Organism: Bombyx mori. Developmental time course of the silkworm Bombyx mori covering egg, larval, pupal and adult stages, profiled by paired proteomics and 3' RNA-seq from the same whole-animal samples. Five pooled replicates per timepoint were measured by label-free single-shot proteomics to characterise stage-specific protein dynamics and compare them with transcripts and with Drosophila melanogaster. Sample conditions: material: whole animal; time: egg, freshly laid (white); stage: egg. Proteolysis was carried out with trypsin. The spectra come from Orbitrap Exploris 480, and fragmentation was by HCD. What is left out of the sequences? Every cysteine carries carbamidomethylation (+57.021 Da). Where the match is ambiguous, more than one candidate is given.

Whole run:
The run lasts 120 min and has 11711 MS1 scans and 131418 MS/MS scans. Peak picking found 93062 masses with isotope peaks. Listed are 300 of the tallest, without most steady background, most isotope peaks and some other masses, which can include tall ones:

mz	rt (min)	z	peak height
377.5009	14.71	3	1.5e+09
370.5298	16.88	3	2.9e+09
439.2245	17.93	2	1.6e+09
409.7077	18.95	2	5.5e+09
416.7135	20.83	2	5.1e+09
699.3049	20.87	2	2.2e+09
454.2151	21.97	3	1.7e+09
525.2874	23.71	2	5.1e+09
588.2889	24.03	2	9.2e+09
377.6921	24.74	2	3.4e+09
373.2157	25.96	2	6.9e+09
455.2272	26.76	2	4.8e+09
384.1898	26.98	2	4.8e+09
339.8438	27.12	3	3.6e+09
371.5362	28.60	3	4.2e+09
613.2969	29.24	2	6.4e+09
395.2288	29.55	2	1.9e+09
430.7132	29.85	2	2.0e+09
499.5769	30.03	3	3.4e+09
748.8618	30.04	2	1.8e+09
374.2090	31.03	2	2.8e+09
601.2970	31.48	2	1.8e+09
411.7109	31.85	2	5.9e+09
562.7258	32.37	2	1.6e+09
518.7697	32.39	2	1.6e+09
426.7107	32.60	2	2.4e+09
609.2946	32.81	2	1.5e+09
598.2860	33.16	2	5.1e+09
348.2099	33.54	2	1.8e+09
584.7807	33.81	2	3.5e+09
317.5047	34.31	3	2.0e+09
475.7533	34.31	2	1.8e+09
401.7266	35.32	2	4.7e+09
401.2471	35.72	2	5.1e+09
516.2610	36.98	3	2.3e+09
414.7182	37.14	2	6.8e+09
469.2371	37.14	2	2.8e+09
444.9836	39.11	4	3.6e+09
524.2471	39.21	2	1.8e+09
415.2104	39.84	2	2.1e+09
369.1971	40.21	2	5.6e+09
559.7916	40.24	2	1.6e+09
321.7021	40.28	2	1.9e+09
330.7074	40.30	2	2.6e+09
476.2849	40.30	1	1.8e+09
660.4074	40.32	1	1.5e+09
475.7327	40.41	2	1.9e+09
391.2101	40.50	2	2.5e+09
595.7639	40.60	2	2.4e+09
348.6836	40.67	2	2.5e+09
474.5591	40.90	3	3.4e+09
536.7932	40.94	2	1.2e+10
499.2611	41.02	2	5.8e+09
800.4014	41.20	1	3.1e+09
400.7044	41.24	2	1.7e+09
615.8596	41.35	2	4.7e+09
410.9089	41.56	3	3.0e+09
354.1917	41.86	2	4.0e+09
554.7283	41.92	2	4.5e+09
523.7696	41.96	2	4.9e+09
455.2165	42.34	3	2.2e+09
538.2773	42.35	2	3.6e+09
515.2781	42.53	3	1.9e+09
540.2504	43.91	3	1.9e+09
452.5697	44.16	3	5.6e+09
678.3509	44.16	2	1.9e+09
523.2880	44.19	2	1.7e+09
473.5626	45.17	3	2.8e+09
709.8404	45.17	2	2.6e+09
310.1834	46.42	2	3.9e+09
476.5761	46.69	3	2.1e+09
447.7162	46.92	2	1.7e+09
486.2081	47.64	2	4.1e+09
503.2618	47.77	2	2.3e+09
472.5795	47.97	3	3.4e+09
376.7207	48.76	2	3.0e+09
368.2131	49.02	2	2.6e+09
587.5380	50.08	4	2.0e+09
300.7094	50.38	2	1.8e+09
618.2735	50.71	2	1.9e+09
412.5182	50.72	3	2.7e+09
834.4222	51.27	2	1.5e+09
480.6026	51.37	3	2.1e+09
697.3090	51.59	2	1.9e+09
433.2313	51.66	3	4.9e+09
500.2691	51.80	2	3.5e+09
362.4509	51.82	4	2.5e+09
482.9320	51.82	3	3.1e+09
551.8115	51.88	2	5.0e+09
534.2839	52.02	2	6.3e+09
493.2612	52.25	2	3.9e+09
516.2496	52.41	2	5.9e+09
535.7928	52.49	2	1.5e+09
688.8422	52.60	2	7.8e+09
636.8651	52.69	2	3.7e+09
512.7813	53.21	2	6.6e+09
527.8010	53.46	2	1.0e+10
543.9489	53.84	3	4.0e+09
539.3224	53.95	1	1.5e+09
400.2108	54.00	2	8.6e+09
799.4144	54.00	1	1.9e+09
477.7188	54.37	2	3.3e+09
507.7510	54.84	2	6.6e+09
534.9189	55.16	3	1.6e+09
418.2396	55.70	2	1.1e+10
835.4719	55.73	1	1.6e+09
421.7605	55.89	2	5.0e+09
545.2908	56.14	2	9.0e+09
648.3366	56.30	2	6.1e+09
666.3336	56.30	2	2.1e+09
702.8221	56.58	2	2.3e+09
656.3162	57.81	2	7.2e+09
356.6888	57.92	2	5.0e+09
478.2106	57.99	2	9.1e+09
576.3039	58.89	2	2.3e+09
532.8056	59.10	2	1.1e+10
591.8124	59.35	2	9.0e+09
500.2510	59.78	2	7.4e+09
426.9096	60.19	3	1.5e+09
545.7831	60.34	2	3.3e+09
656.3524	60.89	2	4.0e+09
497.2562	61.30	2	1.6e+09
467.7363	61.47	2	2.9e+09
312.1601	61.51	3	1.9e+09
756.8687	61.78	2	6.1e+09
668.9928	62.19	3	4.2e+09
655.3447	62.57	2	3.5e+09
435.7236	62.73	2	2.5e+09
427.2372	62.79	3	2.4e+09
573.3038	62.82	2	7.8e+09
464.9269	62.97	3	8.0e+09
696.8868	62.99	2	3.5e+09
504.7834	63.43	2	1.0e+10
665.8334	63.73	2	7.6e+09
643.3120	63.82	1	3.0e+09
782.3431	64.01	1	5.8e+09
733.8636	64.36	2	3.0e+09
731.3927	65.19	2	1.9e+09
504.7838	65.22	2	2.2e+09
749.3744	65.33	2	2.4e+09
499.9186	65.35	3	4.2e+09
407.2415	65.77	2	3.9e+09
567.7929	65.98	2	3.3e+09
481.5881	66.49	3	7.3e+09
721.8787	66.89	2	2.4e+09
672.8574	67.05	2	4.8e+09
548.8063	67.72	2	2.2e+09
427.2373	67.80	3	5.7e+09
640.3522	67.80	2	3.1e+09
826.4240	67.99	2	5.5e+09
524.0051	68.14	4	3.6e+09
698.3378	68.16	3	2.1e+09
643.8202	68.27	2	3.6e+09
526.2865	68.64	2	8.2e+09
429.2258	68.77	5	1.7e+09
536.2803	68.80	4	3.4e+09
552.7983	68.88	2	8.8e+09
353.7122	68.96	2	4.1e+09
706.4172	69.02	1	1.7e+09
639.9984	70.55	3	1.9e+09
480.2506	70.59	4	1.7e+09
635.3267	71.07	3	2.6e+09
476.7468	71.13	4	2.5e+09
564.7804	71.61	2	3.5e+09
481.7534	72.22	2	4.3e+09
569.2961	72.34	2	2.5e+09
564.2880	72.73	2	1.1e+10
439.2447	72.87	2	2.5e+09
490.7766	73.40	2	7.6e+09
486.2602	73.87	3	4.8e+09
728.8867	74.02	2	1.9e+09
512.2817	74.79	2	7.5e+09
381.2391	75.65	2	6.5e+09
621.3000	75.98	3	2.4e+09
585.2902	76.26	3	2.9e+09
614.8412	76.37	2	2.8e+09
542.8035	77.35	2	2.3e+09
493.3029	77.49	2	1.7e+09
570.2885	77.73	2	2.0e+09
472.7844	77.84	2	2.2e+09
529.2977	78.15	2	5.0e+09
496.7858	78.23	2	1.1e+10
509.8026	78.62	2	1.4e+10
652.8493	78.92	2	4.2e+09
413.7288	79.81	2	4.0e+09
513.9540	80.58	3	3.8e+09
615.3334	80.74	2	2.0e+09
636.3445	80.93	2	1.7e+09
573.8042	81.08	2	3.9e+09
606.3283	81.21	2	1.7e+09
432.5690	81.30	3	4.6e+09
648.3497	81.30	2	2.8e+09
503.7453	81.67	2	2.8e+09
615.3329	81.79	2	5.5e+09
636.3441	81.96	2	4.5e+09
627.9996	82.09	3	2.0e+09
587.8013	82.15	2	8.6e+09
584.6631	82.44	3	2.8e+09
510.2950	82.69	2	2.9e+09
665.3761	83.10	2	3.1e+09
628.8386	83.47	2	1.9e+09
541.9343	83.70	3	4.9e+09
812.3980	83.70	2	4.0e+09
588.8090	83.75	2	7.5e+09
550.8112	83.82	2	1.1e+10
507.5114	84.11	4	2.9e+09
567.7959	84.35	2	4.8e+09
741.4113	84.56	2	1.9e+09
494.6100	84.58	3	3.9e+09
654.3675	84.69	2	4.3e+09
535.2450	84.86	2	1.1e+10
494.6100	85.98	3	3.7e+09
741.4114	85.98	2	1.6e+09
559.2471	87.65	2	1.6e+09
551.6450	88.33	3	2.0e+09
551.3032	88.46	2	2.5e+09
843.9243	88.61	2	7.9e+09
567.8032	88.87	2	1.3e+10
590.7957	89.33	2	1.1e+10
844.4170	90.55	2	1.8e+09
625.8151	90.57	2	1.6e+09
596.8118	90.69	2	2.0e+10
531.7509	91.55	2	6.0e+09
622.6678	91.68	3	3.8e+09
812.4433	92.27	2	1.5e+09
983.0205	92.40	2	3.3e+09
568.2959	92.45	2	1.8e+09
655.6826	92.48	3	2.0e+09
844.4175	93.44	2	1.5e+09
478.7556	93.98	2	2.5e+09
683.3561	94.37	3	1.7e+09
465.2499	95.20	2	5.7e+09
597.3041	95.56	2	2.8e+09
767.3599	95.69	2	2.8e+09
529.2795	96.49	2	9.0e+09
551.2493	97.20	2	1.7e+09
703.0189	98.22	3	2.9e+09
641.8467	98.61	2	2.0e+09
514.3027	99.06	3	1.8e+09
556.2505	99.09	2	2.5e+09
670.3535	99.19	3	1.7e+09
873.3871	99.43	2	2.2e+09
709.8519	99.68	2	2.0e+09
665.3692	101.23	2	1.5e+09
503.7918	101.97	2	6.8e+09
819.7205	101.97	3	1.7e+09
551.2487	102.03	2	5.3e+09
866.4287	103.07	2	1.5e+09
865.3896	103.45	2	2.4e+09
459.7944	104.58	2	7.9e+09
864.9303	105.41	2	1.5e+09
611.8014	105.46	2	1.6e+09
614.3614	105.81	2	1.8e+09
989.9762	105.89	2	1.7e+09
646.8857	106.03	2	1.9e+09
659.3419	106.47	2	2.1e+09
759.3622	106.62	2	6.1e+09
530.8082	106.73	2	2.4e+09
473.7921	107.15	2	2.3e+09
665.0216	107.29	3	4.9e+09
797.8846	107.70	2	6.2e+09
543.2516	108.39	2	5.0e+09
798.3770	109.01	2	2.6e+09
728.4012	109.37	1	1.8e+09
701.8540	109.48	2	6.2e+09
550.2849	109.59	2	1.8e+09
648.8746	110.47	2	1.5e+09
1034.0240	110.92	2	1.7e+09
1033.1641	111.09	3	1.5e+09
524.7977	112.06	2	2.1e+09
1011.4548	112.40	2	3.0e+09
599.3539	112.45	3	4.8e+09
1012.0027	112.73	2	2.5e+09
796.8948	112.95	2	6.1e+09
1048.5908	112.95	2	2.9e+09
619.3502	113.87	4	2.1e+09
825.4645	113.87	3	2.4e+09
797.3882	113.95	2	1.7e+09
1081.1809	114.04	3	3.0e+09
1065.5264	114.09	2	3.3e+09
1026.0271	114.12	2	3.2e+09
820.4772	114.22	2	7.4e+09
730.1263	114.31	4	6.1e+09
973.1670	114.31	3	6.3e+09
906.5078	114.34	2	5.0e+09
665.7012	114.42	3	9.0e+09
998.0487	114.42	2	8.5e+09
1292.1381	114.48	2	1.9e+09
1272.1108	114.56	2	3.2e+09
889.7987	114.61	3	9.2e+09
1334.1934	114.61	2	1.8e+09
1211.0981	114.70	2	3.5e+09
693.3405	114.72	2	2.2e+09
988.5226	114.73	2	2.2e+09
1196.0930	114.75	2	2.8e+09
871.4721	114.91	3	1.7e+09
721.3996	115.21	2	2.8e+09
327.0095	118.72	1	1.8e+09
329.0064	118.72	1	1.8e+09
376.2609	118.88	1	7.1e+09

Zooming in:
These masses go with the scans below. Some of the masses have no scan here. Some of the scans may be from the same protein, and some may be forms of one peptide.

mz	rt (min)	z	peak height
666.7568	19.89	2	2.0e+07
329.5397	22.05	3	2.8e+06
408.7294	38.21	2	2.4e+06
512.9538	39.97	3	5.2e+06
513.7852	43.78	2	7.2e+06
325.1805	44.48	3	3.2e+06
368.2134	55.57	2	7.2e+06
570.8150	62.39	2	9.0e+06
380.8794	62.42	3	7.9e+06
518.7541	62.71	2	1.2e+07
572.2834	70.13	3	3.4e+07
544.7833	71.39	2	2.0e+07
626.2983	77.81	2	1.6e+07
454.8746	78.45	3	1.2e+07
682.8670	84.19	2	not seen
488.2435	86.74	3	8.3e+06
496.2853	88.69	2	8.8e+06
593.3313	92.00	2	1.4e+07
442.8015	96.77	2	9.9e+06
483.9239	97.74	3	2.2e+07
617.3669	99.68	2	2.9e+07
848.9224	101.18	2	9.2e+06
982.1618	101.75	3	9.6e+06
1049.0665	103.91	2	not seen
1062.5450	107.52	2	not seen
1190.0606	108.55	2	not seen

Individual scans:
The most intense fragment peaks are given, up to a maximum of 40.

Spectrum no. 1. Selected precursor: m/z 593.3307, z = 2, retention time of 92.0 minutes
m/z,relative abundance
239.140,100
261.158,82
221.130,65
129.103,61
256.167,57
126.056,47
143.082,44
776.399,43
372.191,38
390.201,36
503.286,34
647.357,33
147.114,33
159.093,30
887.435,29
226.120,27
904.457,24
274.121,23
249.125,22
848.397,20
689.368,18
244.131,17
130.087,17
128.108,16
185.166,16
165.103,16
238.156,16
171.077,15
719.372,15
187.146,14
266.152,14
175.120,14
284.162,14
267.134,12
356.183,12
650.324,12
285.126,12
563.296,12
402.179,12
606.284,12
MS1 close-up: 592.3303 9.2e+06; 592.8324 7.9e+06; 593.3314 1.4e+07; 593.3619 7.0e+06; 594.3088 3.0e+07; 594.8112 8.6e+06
Peptide matches:
- QENLLDLVNK, low
Protein: (S)-3-amino-2-methylpropionate transaminase (A0A8R2ASE3), if the peptide is right
Peak assignments: 261.158 [y2], 129.103 [y1-H2O], 147.114 [y1], 244.131 [y2-NH3], 130.087 [y1-NH3]

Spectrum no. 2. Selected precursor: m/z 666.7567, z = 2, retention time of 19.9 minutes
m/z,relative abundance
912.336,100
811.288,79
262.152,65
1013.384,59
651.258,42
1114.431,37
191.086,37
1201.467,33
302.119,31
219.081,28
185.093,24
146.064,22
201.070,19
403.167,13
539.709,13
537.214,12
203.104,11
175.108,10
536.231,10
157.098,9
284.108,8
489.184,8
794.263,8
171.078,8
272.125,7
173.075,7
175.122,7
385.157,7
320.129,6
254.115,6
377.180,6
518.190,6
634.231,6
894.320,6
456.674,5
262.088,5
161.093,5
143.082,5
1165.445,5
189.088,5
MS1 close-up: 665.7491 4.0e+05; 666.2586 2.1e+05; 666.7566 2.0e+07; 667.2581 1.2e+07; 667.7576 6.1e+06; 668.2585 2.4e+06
Peptide matches: unidentified

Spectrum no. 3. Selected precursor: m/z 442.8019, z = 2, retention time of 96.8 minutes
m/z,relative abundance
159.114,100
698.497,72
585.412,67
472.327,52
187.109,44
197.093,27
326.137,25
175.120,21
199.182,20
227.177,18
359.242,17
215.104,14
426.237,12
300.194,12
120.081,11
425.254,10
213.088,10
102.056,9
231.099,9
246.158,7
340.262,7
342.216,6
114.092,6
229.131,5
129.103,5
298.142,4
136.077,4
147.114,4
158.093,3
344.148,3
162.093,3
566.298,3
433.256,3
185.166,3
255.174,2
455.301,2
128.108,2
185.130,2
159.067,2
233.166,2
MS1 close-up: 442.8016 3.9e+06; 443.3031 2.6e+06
Peptide matches:
- SVILLLAR, very high
Protein: Sepiapterin reductase (Spr, C0STP8)
Peak assignments: 159.114 [a2], 698.497 [y6], 585.412 [y5], 472.327 [y4], 187.109 [b2], 175.120 [y1], 199.182 [internal IL-CO], 227.177 [internal IL], 359.242 [y3], 300.194 [b3], 246.158 [y2], 340.262 [internal ILL], 342.216 [y3-NH3], 229.131 [y2-NH3], 158.093 [y1-NH3], 455.301 [y4-NH3], 185.130 [internal LA]

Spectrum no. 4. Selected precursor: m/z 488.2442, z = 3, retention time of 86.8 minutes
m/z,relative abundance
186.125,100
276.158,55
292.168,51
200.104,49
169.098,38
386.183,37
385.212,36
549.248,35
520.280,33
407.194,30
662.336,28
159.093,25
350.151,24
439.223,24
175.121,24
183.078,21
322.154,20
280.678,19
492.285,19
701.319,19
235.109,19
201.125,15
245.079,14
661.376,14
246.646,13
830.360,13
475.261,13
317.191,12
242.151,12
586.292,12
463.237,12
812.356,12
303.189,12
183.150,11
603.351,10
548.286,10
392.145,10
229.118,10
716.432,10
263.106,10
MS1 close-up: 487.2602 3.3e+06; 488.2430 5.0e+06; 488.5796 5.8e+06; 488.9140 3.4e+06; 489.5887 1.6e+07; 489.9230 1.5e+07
Peptide matches:
- YKDIIEDFYKE, very high
Protein: long-chain-fatty-acid--CoA ligase (A0A8R2DND5)
Peak assignments: 276.158 [y2], 292.168 [b2], 520.280 [b4], 407.194 [b3], 439.223 [y3], 492.285 [a4], 701.319 [y5], 830.360 [y6], 586.292 [y4], 812.356 [y6-H2O], 392.145 [internal EDF]

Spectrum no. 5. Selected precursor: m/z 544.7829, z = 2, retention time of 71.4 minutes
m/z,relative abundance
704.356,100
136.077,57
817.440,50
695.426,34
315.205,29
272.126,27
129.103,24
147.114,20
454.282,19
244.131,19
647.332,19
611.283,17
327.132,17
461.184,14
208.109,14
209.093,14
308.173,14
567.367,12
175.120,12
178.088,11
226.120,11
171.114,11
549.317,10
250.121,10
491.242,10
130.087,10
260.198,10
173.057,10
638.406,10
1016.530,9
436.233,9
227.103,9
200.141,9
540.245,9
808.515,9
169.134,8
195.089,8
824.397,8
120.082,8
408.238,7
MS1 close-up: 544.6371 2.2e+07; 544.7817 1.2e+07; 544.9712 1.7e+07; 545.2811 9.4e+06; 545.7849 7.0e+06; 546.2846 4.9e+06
Peptide matches:
- N[Deamidated]GVLGGVCGVR, very high
Protein: (S)-3-amino-2-methylpropionate transaminase (A0A8R2ASE3)
Peak assignments: 704.356 [y7], 817.440 [y8], 272.126 [b3], 244.131 [a3], 647.332 [y6], 175.120 [y1], 491.242 [y4], 173.057 [b2]

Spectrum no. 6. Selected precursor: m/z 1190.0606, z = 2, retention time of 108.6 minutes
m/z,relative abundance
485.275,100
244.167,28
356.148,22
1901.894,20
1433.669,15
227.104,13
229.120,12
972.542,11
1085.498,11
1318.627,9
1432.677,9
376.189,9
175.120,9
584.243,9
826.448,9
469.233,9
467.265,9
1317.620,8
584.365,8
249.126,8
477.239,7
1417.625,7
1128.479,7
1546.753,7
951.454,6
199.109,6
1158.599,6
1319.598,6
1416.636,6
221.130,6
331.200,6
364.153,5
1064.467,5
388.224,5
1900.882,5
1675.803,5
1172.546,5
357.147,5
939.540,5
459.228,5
Peptide matches:
- LDFTPEEIDSCMLN[Deamidated]QVPGSPK as its M+1 isotope, low
- LDFTPEEIDSCMLNQ[Deamidated]VPGSPK as its M+1 isotope, very low
- LDFTPEEIDSCMLNQVPGSPK as its M+2 isotope, very low
Protein: (S)-3-amino-2-methylpropionate transaminase (A0A8R2ASE3)
Peak assignments for the first candidate: 485.275 [y5], 244.167 [y2], 356.148 [internal PEE], 1901.894 [y17], 1433.669 [y13], 227.104 [internal PE], 229.120 [b2], 1318.627 [y12], 376.189 [b3], 469.233 [internal PEEI], 467.265 [y5-H2O], 249.126 [internal FT], 477.239 [b4], 1546.753 [y14], 951.454 [y17^2+], 199.109 [internal TP], 1416.636 [y13-NH3], 221.130 [internal FT-CO], 331.200 [y3], 364.153 [internal DFT], 388.224 [y4], 1675.803 [y15], 459.228 [b4-H2O]

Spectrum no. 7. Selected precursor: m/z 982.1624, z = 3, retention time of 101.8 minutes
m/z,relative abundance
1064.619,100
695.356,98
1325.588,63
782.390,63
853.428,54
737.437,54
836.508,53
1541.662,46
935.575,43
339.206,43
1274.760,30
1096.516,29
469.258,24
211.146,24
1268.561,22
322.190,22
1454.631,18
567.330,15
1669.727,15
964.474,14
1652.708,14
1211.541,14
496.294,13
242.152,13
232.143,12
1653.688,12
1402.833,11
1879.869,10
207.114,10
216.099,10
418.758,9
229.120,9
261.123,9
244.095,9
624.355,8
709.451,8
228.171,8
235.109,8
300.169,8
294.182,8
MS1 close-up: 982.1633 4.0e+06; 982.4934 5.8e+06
Peptide matches:
- KGNPVAGIVVEPIQSEGGDNEASPEFFR as its M+1 isotope, very high
Protein: (S)-3-amino-2-methylpropionate transaminase (A0A8R2ASE3)
Peak assignments: 1064.619 [b11], 695.356 [y5], 1325.588 [y12], 782.390 [y6], 853.428 [y7], 737.437 [b8], 836.508 [b9], 1541.662 [y14], 935.575 [b10], 339.206 [internal PIQ], 1274.760 [b13], 1096.516 [y9], 469.258 [y3], 211.146 [internal PI], 1268.561 [y11], 322.190 [y2], 1454.631 [y13], 567.330 [b6], 1669.727 [y15], 1652.708 [y15-NH3], 1211.541 [y10], 496.294 [b5], 242.152 [internal IQ], 1879.869 [y17], 216.099 [internal QS], 418.758 [b9^2+], 229.120 [internal VE], 244.095 [internal NE], 624.355 [b7], 300.169 [b3]

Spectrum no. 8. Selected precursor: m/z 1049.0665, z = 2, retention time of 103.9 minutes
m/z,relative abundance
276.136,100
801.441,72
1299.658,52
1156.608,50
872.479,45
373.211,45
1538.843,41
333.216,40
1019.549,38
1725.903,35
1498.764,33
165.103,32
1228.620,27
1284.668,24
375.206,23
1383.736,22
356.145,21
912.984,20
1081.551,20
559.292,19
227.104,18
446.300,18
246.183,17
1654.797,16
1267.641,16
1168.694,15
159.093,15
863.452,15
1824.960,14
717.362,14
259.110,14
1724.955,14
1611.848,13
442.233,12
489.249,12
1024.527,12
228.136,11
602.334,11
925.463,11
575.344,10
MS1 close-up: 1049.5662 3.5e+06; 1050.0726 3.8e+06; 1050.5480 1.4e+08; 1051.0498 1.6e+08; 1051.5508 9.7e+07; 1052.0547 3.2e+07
Peptide matches:
- SLINRPALGVFPSADWPEK, low
Protein: (S)-3-amino-2-methylpropionate transaminase (A0A8R2ASE3), if the peptide is right
Peak assignments: 373.211 [y3], 1538.843 [b15], 559.292 [y4], 1168.694 [b11], 159.093 [imm. W]

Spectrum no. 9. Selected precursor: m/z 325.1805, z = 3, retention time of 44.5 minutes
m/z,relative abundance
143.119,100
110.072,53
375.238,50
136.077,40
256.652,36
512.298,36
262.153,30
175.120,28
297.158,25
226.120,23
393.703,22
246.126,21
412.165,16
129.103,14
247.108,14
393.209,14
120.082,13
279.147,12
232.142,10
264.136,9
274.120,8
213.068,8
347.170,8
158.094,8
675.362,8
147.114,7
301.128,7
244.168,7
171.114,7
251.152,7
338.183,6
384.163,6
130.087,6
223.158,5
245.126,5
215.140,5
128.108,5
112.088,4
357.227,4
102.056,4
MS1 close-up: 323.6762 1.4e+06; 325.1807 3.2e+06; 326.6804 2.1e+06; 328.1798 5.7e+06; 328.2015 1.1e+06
Peptide matches:
- GLQYHLSR, very high
Protein: long-chain-fatty-acid--CoA ligase (A0A8R2DND5)
Peak assignments: 143.119 [a2], 110.072 [imm. H], 375.238 [y3], 136.077 [imm. Y], 256.652 [y4^2+], 512.298 [y4], 262.153 [y2], 175.120 [y1], 393.703 [y6-NH3^2+], 393.209 [y6-H2O^2+], 158.094 [y1-NH3], 675.362 [y5], 171.114 [b2], 251.152 [internal HL], 338.183 [y5^2+], 223.158 [internal HL-CO], 245.126 [y2-NH3], 112.088 [imm. R-NH3], 357.227 [y3-H2O]

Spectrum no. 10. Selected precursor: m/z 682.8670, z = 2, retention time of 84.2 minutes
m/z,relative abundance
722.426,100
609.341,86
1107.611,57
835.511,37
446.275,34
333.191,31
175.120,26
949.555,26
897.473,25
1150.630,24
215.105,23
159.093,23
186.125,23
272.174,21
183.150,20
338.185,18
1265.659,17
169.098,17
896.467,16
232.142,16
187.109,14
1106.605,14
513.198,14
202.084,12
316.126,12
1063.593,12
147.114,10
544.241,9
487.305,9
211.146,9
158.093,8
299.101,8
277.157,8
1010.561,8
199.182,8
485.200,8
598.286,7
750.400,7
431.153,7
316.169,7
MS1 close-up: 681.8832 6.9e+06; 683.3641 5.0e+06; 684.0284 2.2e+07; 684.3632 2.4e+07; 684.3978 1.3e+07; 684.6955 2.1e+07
Peptide matches:
- VDSNNLLYITGR, very high
Protein: long-chain-fatty-acid--CoA ligase (A0A8R2DND5)
Peak assignments: 722.426 [y6], 609.341 [y5], 835.511 [y7], 446.275 [y4], 333.191 [y3], 175.120 [y1], 949.555 [y8], 1150.630 [y10], 215.105 [b2], 1265.659 [y11], 232.142 [y2], 187.109 [a2], 513.198 [b5-NH3], 202.084 [internal SN], 316.126 [internal SNN], 1063.593 [y9], 158.093 [y1-NH3], 277.157 [internal LY], 431.153 [internal DSNN]

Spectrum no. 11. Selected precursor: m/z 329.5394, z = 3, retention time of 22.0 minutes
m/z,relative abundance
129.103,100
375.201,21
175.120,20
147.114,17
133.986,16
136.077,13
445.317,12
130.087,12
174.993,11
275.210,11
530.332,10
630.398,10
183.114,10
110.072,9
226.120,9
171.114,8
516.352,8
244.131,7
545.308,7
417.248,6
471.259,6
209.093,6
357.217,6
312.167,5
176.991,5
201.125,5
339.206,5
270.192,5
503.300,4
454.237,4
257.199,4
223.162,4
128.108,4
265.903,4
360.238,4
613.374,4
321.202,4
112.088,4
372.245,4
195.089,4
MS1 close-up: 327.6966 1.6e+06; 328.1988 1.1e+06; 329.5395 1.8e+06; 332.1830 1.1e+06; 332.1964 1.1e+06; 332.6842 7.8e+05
Peptide matches:
- DKINAGLKK, very high
Protein: (S)-3-amino-2-methylpropionate transaminase (A0A8R2ASE3)
Peak assignments: 129.103 [y1-H2O], 147.114 [y1], 445.317 [y4], 130.087 [y1-NH3], 275.210 [y2], 630.398 [y6], 226.120 [b2-H2O], 516.352 [y5], 244.131 [b2], 471.259 [b4], 357.217 [b3], 339.206 [b3-H2O], 454.237 [b4-NH3], 257.199 [y2-H2O], 223.162 [y4^2+], 613.374 [y6-NH3], 372.245 [y7^2+]

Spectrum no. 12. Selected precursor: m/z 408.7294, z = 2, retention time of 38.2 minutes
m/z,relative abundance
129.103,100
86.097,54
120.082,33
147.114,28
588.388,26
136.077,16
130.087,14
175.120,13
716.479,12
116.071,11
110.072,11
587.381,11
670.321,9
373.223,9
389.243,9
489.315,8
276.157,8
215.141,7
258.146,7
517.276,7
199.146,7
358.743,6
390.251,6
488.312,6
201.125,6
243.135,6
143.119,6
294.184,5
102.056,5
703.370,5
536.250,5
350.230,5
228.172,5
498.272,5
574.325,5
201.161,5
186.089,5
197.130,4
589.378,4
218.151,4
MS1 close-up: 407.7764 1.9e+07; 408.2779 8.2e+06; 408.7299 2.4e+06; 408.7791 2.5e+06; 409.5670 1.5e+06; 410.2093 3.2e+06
Peptide matches:
- IELQDAK, moderate
Protein: Vesicle tethering protein Uso1/P115-like head domain-containing protein (A0A8R2R3D2), if the peptide is right
Peak assignments: 129.103 [y1-H2O], 86.097 [imm. L/I], 147.114 [y1], 130.087 [y1-NH3], 215.141 [a2], 201.125 [y2-NH3], 243.135 [b2], 102.056 [imm. E], 703.370 [y6], 574.325 [y5], 218.151 [y2]

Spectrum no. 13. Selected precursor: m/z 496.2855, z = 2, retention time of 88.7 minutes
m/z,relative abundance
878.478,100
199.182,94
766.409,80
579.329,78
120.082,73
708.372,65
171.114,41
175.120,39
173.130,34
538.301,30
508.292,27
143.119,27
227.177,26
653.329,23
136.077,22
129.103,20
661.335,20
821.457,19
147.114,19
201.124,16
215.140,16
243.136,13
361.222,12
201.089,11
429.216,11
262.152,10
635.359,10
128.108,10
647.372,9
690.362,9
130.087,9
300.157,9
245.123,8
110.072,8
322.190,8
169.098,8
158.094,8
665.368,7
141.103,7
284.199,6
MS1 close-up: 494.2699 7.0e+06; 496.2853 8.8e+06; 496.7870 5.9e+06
Peptide matches:
- IGLEAFVSR, very high
Protein: Vesicle tethering protein Uso1/P115-like head domain-containing protein (A0A8R2R3D2)
Peak assignments: 878.478 [y8], 579.329 [y5], 120.082 [imm. F], 708.372 [y6], 171.114 [b2], 175.120 [y1], 508.292 [y4], 143.119 [a2], 821.457 [y7], 215.140 [internal LE-CO], 243.136 [internal LE], 361.222 [y3], 201.089 [internal EA], 262.152 [y2], 690.362 [y6-H2O], 300.157 [internal GLE], 245.123 [y2-NH3], 158.094 [y1-NH3], 284.199 [b3]

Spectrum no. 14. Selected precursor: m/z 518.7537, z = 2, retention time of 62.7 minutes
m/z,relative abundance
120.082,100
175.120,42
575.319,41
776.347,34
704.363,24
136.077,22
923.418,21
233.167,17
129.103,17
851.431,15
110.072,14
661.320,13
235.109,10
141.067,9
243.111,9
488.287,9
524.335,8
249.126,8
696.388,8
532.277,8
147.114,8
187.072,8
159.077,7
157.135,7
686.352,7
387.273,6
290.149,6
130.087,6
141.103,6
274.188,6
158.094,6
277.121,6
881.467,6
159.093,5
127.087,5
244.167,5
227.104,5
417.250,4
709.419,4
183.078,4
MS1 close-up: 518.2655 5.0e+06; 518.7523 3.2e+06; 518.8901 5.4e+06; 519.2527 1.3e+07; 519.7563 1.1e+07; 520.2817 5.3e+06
Peptide matches:
- IFDEIEDR, very high
Protein: Sepiapterin reductase (Spr, C0STP8)
Peak assignments: 120.082 [imm. F], 175.120 [y1], 776.347 [y6], 923.418 [y7], 233.167 [a2], 661.320 [y5], 532.277 [y4], 290.149 [y2], 158.094 [y1-NH3]

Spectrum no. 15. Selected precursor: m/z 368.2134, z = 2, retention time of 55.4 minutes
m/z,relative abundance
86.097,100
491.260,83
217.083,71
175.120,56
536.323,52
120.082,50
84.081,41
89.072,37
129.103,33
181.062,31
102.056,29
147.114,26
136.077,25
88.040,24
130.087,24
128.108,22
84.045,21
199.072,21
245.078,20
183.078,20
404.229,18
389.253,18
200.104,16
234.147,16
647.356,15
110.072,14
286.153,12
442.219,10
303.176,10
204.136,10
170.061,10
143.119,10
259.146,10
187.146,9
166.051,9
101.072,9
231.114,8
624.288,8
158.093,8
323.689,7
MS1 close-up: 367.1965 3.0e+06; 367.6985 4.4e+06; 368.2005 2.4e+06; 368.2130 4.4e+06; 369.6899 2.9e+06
Peptide matches: none found

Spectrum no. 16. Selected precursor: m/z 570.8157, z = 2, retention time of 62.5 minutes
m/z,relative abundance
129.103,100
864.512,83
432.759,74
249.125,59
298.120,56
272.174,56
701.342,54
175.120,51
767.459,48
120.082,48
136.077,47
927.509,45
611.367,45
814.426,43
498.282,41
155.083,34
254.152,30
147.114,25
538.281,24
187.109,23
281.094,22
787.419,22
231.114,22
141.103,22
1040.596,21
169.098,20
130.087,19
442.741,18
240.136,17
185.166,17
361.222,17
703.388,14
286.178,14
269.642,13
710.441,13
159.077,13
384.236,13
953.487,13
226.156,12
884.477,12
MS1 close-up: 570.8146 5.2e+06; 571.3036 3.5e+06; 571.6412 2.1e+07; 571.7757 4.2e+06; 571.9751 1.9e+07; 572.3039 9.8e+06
Peptide matches:
- EFPGVIHSVR, very high
Protein: (S)-3-amino-2-methylpropionate transaminase (A0A8R2ASE3)
Peak assignments: 864.512 [y8], 432.759 [y8^2+], 249.125 [a2], 175.120 [y1], 767.459 [y7], 120.082 [imm. F], 611.367 [y5], 498.282 [y4], 254.152 [internal PGV], 361.222 [y3], 710.441 [y6], 384.236 [y7^2+]

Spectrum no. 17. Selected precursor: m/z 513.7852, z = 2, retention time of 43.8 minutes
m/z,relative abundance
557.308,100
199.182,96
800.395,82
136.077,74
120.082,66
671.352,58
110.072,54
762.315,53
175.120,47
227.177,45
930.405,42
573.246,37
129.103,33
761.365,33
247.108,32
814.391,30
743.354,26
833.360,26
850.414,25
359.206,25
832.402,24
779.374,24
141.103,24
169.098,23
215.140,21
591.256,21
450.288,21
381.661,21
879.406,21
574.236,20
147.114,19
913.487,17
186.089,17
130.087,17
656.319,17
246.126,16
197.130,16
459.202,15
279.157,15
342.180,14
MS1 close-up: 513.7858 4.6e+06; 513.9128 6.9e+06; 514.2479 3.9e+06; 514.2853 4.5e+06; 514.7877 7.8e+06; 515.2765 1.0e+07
Peptide matches:
- LLENPTPSR, very high
Protein: RRM domain-containing protein (100146101, A0A8R2GCJ4)
Peak assignments: 557.308 [y5], 199.182 [a2], 800.395 [y7], 671.352 [y6], 175.120 [y1], 227.177 [b2], 359.206 [y3], 913.487 [y8], 279.157 [y5^2+], 342.180 [y3-NH3]

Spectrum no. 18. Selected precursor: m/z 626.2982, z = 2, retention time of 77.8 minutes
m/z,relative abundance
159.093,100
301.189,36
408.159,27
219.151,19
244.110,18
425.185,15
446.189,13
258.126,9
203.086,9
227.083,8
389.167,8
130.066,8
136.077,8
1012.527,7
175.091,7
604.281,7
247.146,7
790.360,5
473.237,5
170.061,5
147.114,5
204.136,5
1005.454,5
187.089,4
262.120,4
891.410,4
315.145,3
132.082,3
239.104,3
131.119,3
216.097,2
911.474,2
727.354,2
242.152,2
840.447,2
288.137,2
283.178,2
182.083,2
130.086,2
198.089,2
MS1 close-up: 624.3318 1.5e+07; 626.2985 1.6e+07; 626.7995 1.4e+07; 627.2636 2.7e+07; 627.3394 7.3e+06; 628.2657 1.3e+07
Peptide matches:
- VFNTWMGDPGK, very high
Protein: (S)-3-amino-2-methylpropionate transaminase (A0A8R2ASE3)
Peak assignments: 159.093 [imm. W], 301.189 [y3], 219.151 [a2], 604.281 [y6], 247.146 [b2], 790.360 [y7], 473.237 [y5], 147.114 [y1], 204.136 [y2], 1005.454 [y9], 262.120 [internal FN], 891.410 [y8], 288.137 [internal TW], 283.178 [y3-H2O], 130.086 [y1-NH3]

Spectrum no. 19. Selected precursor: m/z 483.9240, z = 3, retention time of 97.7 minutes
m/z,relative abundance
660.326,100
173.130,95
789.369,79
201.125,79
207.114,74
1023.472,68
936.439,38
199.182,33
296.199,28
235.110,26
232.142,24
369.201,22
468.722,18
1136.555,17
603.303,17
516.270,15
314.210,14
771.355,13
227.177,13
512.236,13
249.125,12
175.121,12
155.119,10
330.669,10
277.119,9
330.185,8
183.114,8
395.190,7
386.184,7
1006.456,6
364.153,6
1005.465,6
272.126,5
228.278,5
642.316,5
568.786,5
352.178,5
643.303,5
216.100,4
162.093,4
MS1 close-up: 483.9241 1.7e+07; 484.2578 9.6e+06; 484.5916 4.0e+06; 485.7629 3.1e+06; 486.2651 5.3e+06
Peptide matches:
- LSILSFEGSFHGR, very high
Protein: (S)-3-amino-2-methylpropionate transaminase (A0A8R2ASE3)
Peak assignments: 660.326 [y6], 173.130 [a2], 789.369 [y7], 201.125 [b2], 207.114 [internal SF-CO], 1023.472 [y9], 936.439 [y8], 199.182 [internal IL-CO], 296.199 [b3-H2O], 235.110 [internal SF], 232.142 [y2], 369.201 [y3], 468.722 [y8^2+], 1136.555 [y10], 603.303 [y5], 516.270 [y4], 314.210 [b3], 771.355 [y7-H2O], 227.177 [internal IL], 512.236 [y9^2+], 249.125 [internal FE-CO], 175.121 [y1], 330.669 [y6^2+], 277.119 [internal FE], 183.114 [b2-H2O], 395.190 [y7^2+], 386.184 [y7-H2O^2+], 1006.456 [y9-NH3], 364.153 [internal SFE], 1005.465 [y9-H2O], 642.316 [y6-H2O], 568.786 [y10^2+], 352.178 [y3-NH3], 643.303 [y6-NH3]

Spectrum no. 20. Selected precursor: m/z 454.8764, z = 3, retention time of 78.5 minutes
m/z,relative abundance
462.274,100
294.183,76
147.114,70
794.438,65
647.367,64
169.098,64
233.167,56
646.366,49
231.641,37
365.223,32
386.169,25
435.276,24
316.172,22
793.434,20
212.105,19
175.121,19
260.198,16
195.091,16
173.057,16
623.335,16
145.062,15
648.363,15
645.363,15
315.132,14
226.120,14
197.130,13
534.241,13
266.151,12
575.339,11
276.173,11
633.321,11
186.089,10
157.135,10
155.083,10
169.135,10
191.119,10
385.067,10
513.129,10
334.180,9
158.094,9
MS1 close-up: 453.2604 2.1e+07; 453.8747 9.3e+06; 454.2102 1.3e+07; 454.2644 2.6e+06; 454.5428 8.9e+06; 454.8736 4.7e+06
Peptide matches: no confident match

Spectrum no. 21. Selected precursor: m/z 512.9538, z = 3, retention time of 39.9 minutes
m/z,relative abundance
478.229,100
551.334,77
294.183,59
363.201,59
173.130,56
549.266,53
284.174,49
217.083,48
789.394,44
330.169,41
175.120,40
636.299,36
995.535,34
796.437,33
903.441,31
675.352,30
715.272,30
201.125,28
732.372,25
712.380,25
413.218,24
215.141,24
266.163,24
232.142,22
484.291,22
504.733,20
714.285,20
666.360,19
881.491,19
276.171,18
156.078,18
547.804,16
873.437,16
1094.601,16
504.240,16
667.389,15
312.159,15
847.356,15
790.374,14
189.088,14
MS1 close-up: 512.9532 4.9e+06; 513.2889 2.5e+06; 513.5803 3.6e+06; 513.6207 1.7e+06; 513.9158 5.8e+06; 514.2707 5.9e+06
Peptide matches:
- LSEIVNSKDPAVHK, very high
Protein: long-chain-fatty-acid--CoA ligase (A0A8R2DND5)
Peak assignments: 551.334 [y5], 173.130 [a2], 284.174 [y2], 330.169 [b3], 995.535 [y9], 201.125 [b2], 712.380 [y13^2+], 266.163 [y2-H2O], 666.360 [y6], 881.491 [y8], 276.171 [y5^2+], 547.804 [y10^2+], 1094.601 [y10], 312.159 [b3-H2O]

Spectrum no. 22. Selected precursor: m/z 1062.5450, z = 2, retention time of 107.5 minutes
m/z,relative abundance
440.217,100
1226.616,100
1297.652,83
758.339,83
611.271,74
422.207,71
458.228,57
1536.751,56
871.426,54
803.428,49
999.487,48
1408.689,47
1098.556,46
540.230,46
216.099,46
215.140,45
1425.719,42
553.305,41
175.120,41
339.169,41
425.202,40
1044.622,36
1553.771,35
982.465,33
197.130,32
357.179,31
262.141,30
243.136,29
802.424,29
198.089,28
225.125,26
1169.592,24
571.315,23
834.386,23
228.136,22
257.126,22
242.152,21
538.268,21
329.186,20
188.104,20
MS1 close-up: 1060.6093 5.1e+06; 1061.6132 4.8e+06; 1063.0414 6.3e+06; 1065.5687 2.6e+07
Peptide matches:
- ELNTLQQAGAVQLFADYDK, very high
Protein: (S)-3-amino-2-methylpropionate transaminase (A0A8R2ASE3)
Peak assignments: 440.217 [b4-H2O], 1226.616 [y11], 1297.652 [y12], 758.339 [y6], 611.271 [y5], 458.228 [b4], 1536.751 [y14-NH3], 871.426 [y7], 999.487 [y8], 1408.689 [y13-NH3], 1098.556 [y9], 540.230 [y4], 216.099 [internal NT], 215.140 [a2], 1425.719 [y13], 553.305 [b5-H2O], 339.169 [b3-H2O], 425.202 [y3], 1553.771 [y14], 982.465 [y8-NH3], 357.179 [b3], 262.141 [y2], 243.136 [b2], 198.089 [internal NT-H2O], 225.125 [b2-H2O], 1169.592 [y10], 571.315 [b5], 228.136 [internal LN], 257.126 [internal QQ], 242.152 [internal LQ], 329.186 [a3], 188.104 [internal NT-CO]

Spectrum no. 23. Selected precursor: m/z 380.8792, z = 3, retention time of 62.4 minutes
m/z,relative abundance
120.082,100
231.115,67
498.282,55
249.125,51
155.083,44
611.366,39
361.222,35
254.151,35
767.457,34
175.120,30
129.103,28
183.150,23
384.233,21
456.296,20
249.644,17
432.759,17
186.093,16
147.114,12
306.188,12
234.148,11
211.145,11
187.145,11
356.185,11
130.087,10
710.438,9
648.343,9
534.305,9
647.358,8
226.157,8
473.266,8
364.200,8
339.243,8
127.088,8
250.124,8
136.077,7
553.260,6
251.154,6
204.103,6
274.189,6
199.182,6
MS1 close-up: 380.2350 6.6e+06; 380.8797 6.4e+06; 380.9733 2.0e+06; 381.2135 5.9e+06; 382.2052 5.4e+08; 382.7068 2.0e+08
The same neutral mass as scan 16, in a different charge state and at about the same time. Recurring here: that scan's y1, y3, y4, y5, y6, y7, y7^2+ and y8^2+.
Peptide matches:
- EFPGVIHSVR, very high
Protein: (S)-3-amino-2-methylpropionate transaminase (A0A8R2ASE3)
Peak assignments: 120.082 [imm. F], 498.282 [y4], 249.125 [a2], 155.083 [internal PG], 611.366 [y5], 361.222 [y3], 254.151 [internal PGV], 767.457 [y7], 175.120 [y1], 384.233 [y7^2+], 249.644 [y4^2+], 432.759 [y8^2+], 306.188 [y5^2+], 710.438 [y6], 127.088 [internal PG-CO], 251.154 [internal IH], 274.189 [y2]

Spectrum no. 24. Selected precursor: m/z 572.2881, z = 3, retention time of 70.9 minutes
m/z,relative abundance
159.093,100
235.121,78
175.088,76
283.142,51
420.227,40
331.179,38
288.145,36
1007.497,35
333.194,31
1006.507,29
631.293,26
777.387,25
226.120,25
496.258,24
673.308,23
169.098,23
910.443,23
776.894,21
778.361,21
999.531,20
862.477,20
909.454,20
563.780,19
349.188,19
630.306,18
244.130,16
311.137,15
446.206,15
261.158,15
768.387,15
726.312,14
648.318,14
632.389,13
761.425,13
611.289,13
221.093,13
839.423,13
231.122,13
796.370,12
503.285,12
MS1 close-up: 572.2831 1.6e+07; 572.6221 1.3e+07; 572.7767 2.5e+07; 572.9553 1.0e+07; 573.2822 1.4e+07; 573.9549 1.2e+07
Peptide matches: no confident match

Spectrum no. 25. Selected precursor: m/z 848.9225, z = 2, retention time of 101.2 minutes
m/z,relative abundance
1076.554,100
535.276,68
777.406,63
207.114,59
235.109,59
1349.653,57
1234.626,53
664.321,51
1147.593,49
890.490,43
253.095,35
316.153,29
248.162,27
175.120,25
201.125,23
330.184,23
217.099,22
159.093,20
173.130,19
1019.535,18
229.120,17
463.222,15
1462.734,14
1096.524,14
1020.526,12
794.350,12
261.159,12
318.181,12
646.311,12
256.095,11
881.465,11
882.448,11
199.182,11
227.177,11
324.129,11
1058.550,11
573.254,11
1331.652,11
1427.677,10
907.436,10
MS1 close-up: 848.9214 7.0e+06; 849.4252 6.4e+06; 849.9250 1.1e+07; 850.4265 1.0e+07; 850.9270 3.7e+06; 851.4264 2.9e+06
Peptide matches:
- FSLDSAGEILEGTETK, very high
Protein: long-chain-fatty-acid--CoA ligase (A0A8R2DND5)
Peak assignments: 1076.554 [y10], 535.276 [y5], 777.406 [y7], 207.114 [a2], 235.109 [b2], 1349.653 [y13], 1234.626 [y12], 664.321 [y6], 1147.593 [y11], 890.490 [y8], 316.153 [internal SLD], 248.162 [y2], 201.125 [internal SL], 330.184 [b3-H2O], 217.099 [b2-H2O], 173.130 [internal SL-CO], 1019.535 [y9], 229.120 [internal LD], 463.222 [b4], 1462.734 [y14], 646.311 [y6-H2O], 199.182 [internal IL-CO], 227.177 [internal IL], 1058.550 [y10-H2O], 1331.652 [y13-H2O]

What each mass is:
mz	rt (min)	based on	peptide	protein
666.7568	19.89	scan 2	no label	-
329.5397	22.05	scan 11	DKINAGLKK	(S)-3-amino-2-methylpropionate transaminase (A0A8R2ASE3)
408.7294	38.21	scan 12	IELQDAK (uncertain)	Vesicle tethering protein Uso1/P115-like head domain-containing protein (A0A8R2R3D2), if the peptide is right
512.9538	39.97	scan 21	LSEIVNSKDPAVHK	long-chain-fatty-acid--CoA ligase (A0A8R2DND5)
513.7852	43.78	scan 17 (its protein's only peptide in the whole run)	LLENPTPSR	RRM domain-containing protein (A0A8R2GCJ4) (rests on one peptide)
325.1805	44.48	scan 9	GLQYHLSR	long-chain-fatty-acid--CoA ligase (A0A8R2DND5)
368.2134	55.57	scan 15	no label	-
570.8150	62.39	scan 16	EFPGVIHSVR	(S)-3-amino-2-methylpropionate transaminase (A0A8R2ASE3)
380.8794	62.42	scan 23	EFPGVIHSVR	(S)-3-amino-2-methylpropionate transaminase (A0A8R2ASE3)
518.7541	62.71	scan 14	IFDEIEDR	Spr
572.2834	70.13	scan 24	no label	-
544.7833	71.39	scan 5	N[Deamidated]GVLGGVCGVR	(S)-3-amino-2-methylpropionate transaminase (A0A8R2ASE3)
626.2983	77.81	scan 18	VFNTWMGDPGK	(S)-3-amino-2-methylpropionate transaminase (A0A8R2ASE3)
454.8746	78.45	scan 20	no label	-
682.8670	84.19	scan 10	VDSNNLLYITGR	long-chain-fatty-acid--CoA ligase (A0A8R2DND5)
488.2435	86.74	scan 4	YKDIIEDFYKE	long-chain-fatty-acid--CoA ligase (A0A8R2DND5)
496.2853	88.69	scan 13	IGLEAFVSR	Vesicle tethering protein Uso1/P115-like head domain-containing protein (A0A8R2R3D2)
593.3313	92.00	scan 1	QENLLDLVNK (uncertain)	(S)-3-amino-2-methylpropionate transaminase (A0A8R2ASE3), if the peptide is right
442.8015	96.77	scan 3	SVILLLAR	Spr
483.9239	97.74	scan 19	LSILSFEGSFHGR	(S)-3-amino-2-methylpropionate transaminase (A0A8R2ASE3)
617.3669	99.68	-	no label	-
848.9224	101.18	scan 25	FSLDSAGEILEGTETK	long-chain-fatty-acid--CoA ligase (A0A8R2DND5)
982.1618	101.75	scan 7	KGNPVAGIVVEPIQSEGGDNEASPEFFR as its M+1 isotope	(S)-3-amino-2-methylpropionate transaminase (A0A8R2ASE3)
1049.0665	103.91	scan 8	SLINRPALGVFPSADWPEK (uncertain)	(S)-3-amino-2-methylpropionate transaminase (A0A8R2ASE3), if the peptide is right
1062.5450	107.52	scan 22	ELNTLQQAGAVQLFADYDK	(S)-3-amino-2-methylpropionate transaminase (A0A8R2ASE3)
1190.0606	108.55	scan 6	LDFTPEEIDSCMLN[Deamidated]QVPGSPK as its M+1 isotope (uncertain)	(S)-3-amino-2-methylpropionate transaminase (A0A8R2ASE3)

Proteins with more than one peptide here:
- Scans 3 and 14: 2 peptides of Sepiapterin reductase (Spr, C0STP8). These scans cover residues 40-47 and 155-162 of its 275 residues.
- Scans 4, 9, 10, 21 and 25: 5 peptides of long-chain-fatty-acid--CoA ligase (A0A8R2DND5). These scans cover residues 383-390, 489-504, 553-564, 645-658 and 710-720 of its 720 residues.
- Scans 5, 6, 7, 11, 16, 18, 19, 22 and 23: 8 peptides of (S)-3-amino-2-methylpropionate transaminase (A0A8R2ASE3). These scans cover residues 45-63, 172-205, 268-295, 363-373, 410-419 and 436-455 of its 484 residues. Scans 1 and 8 may belong here too.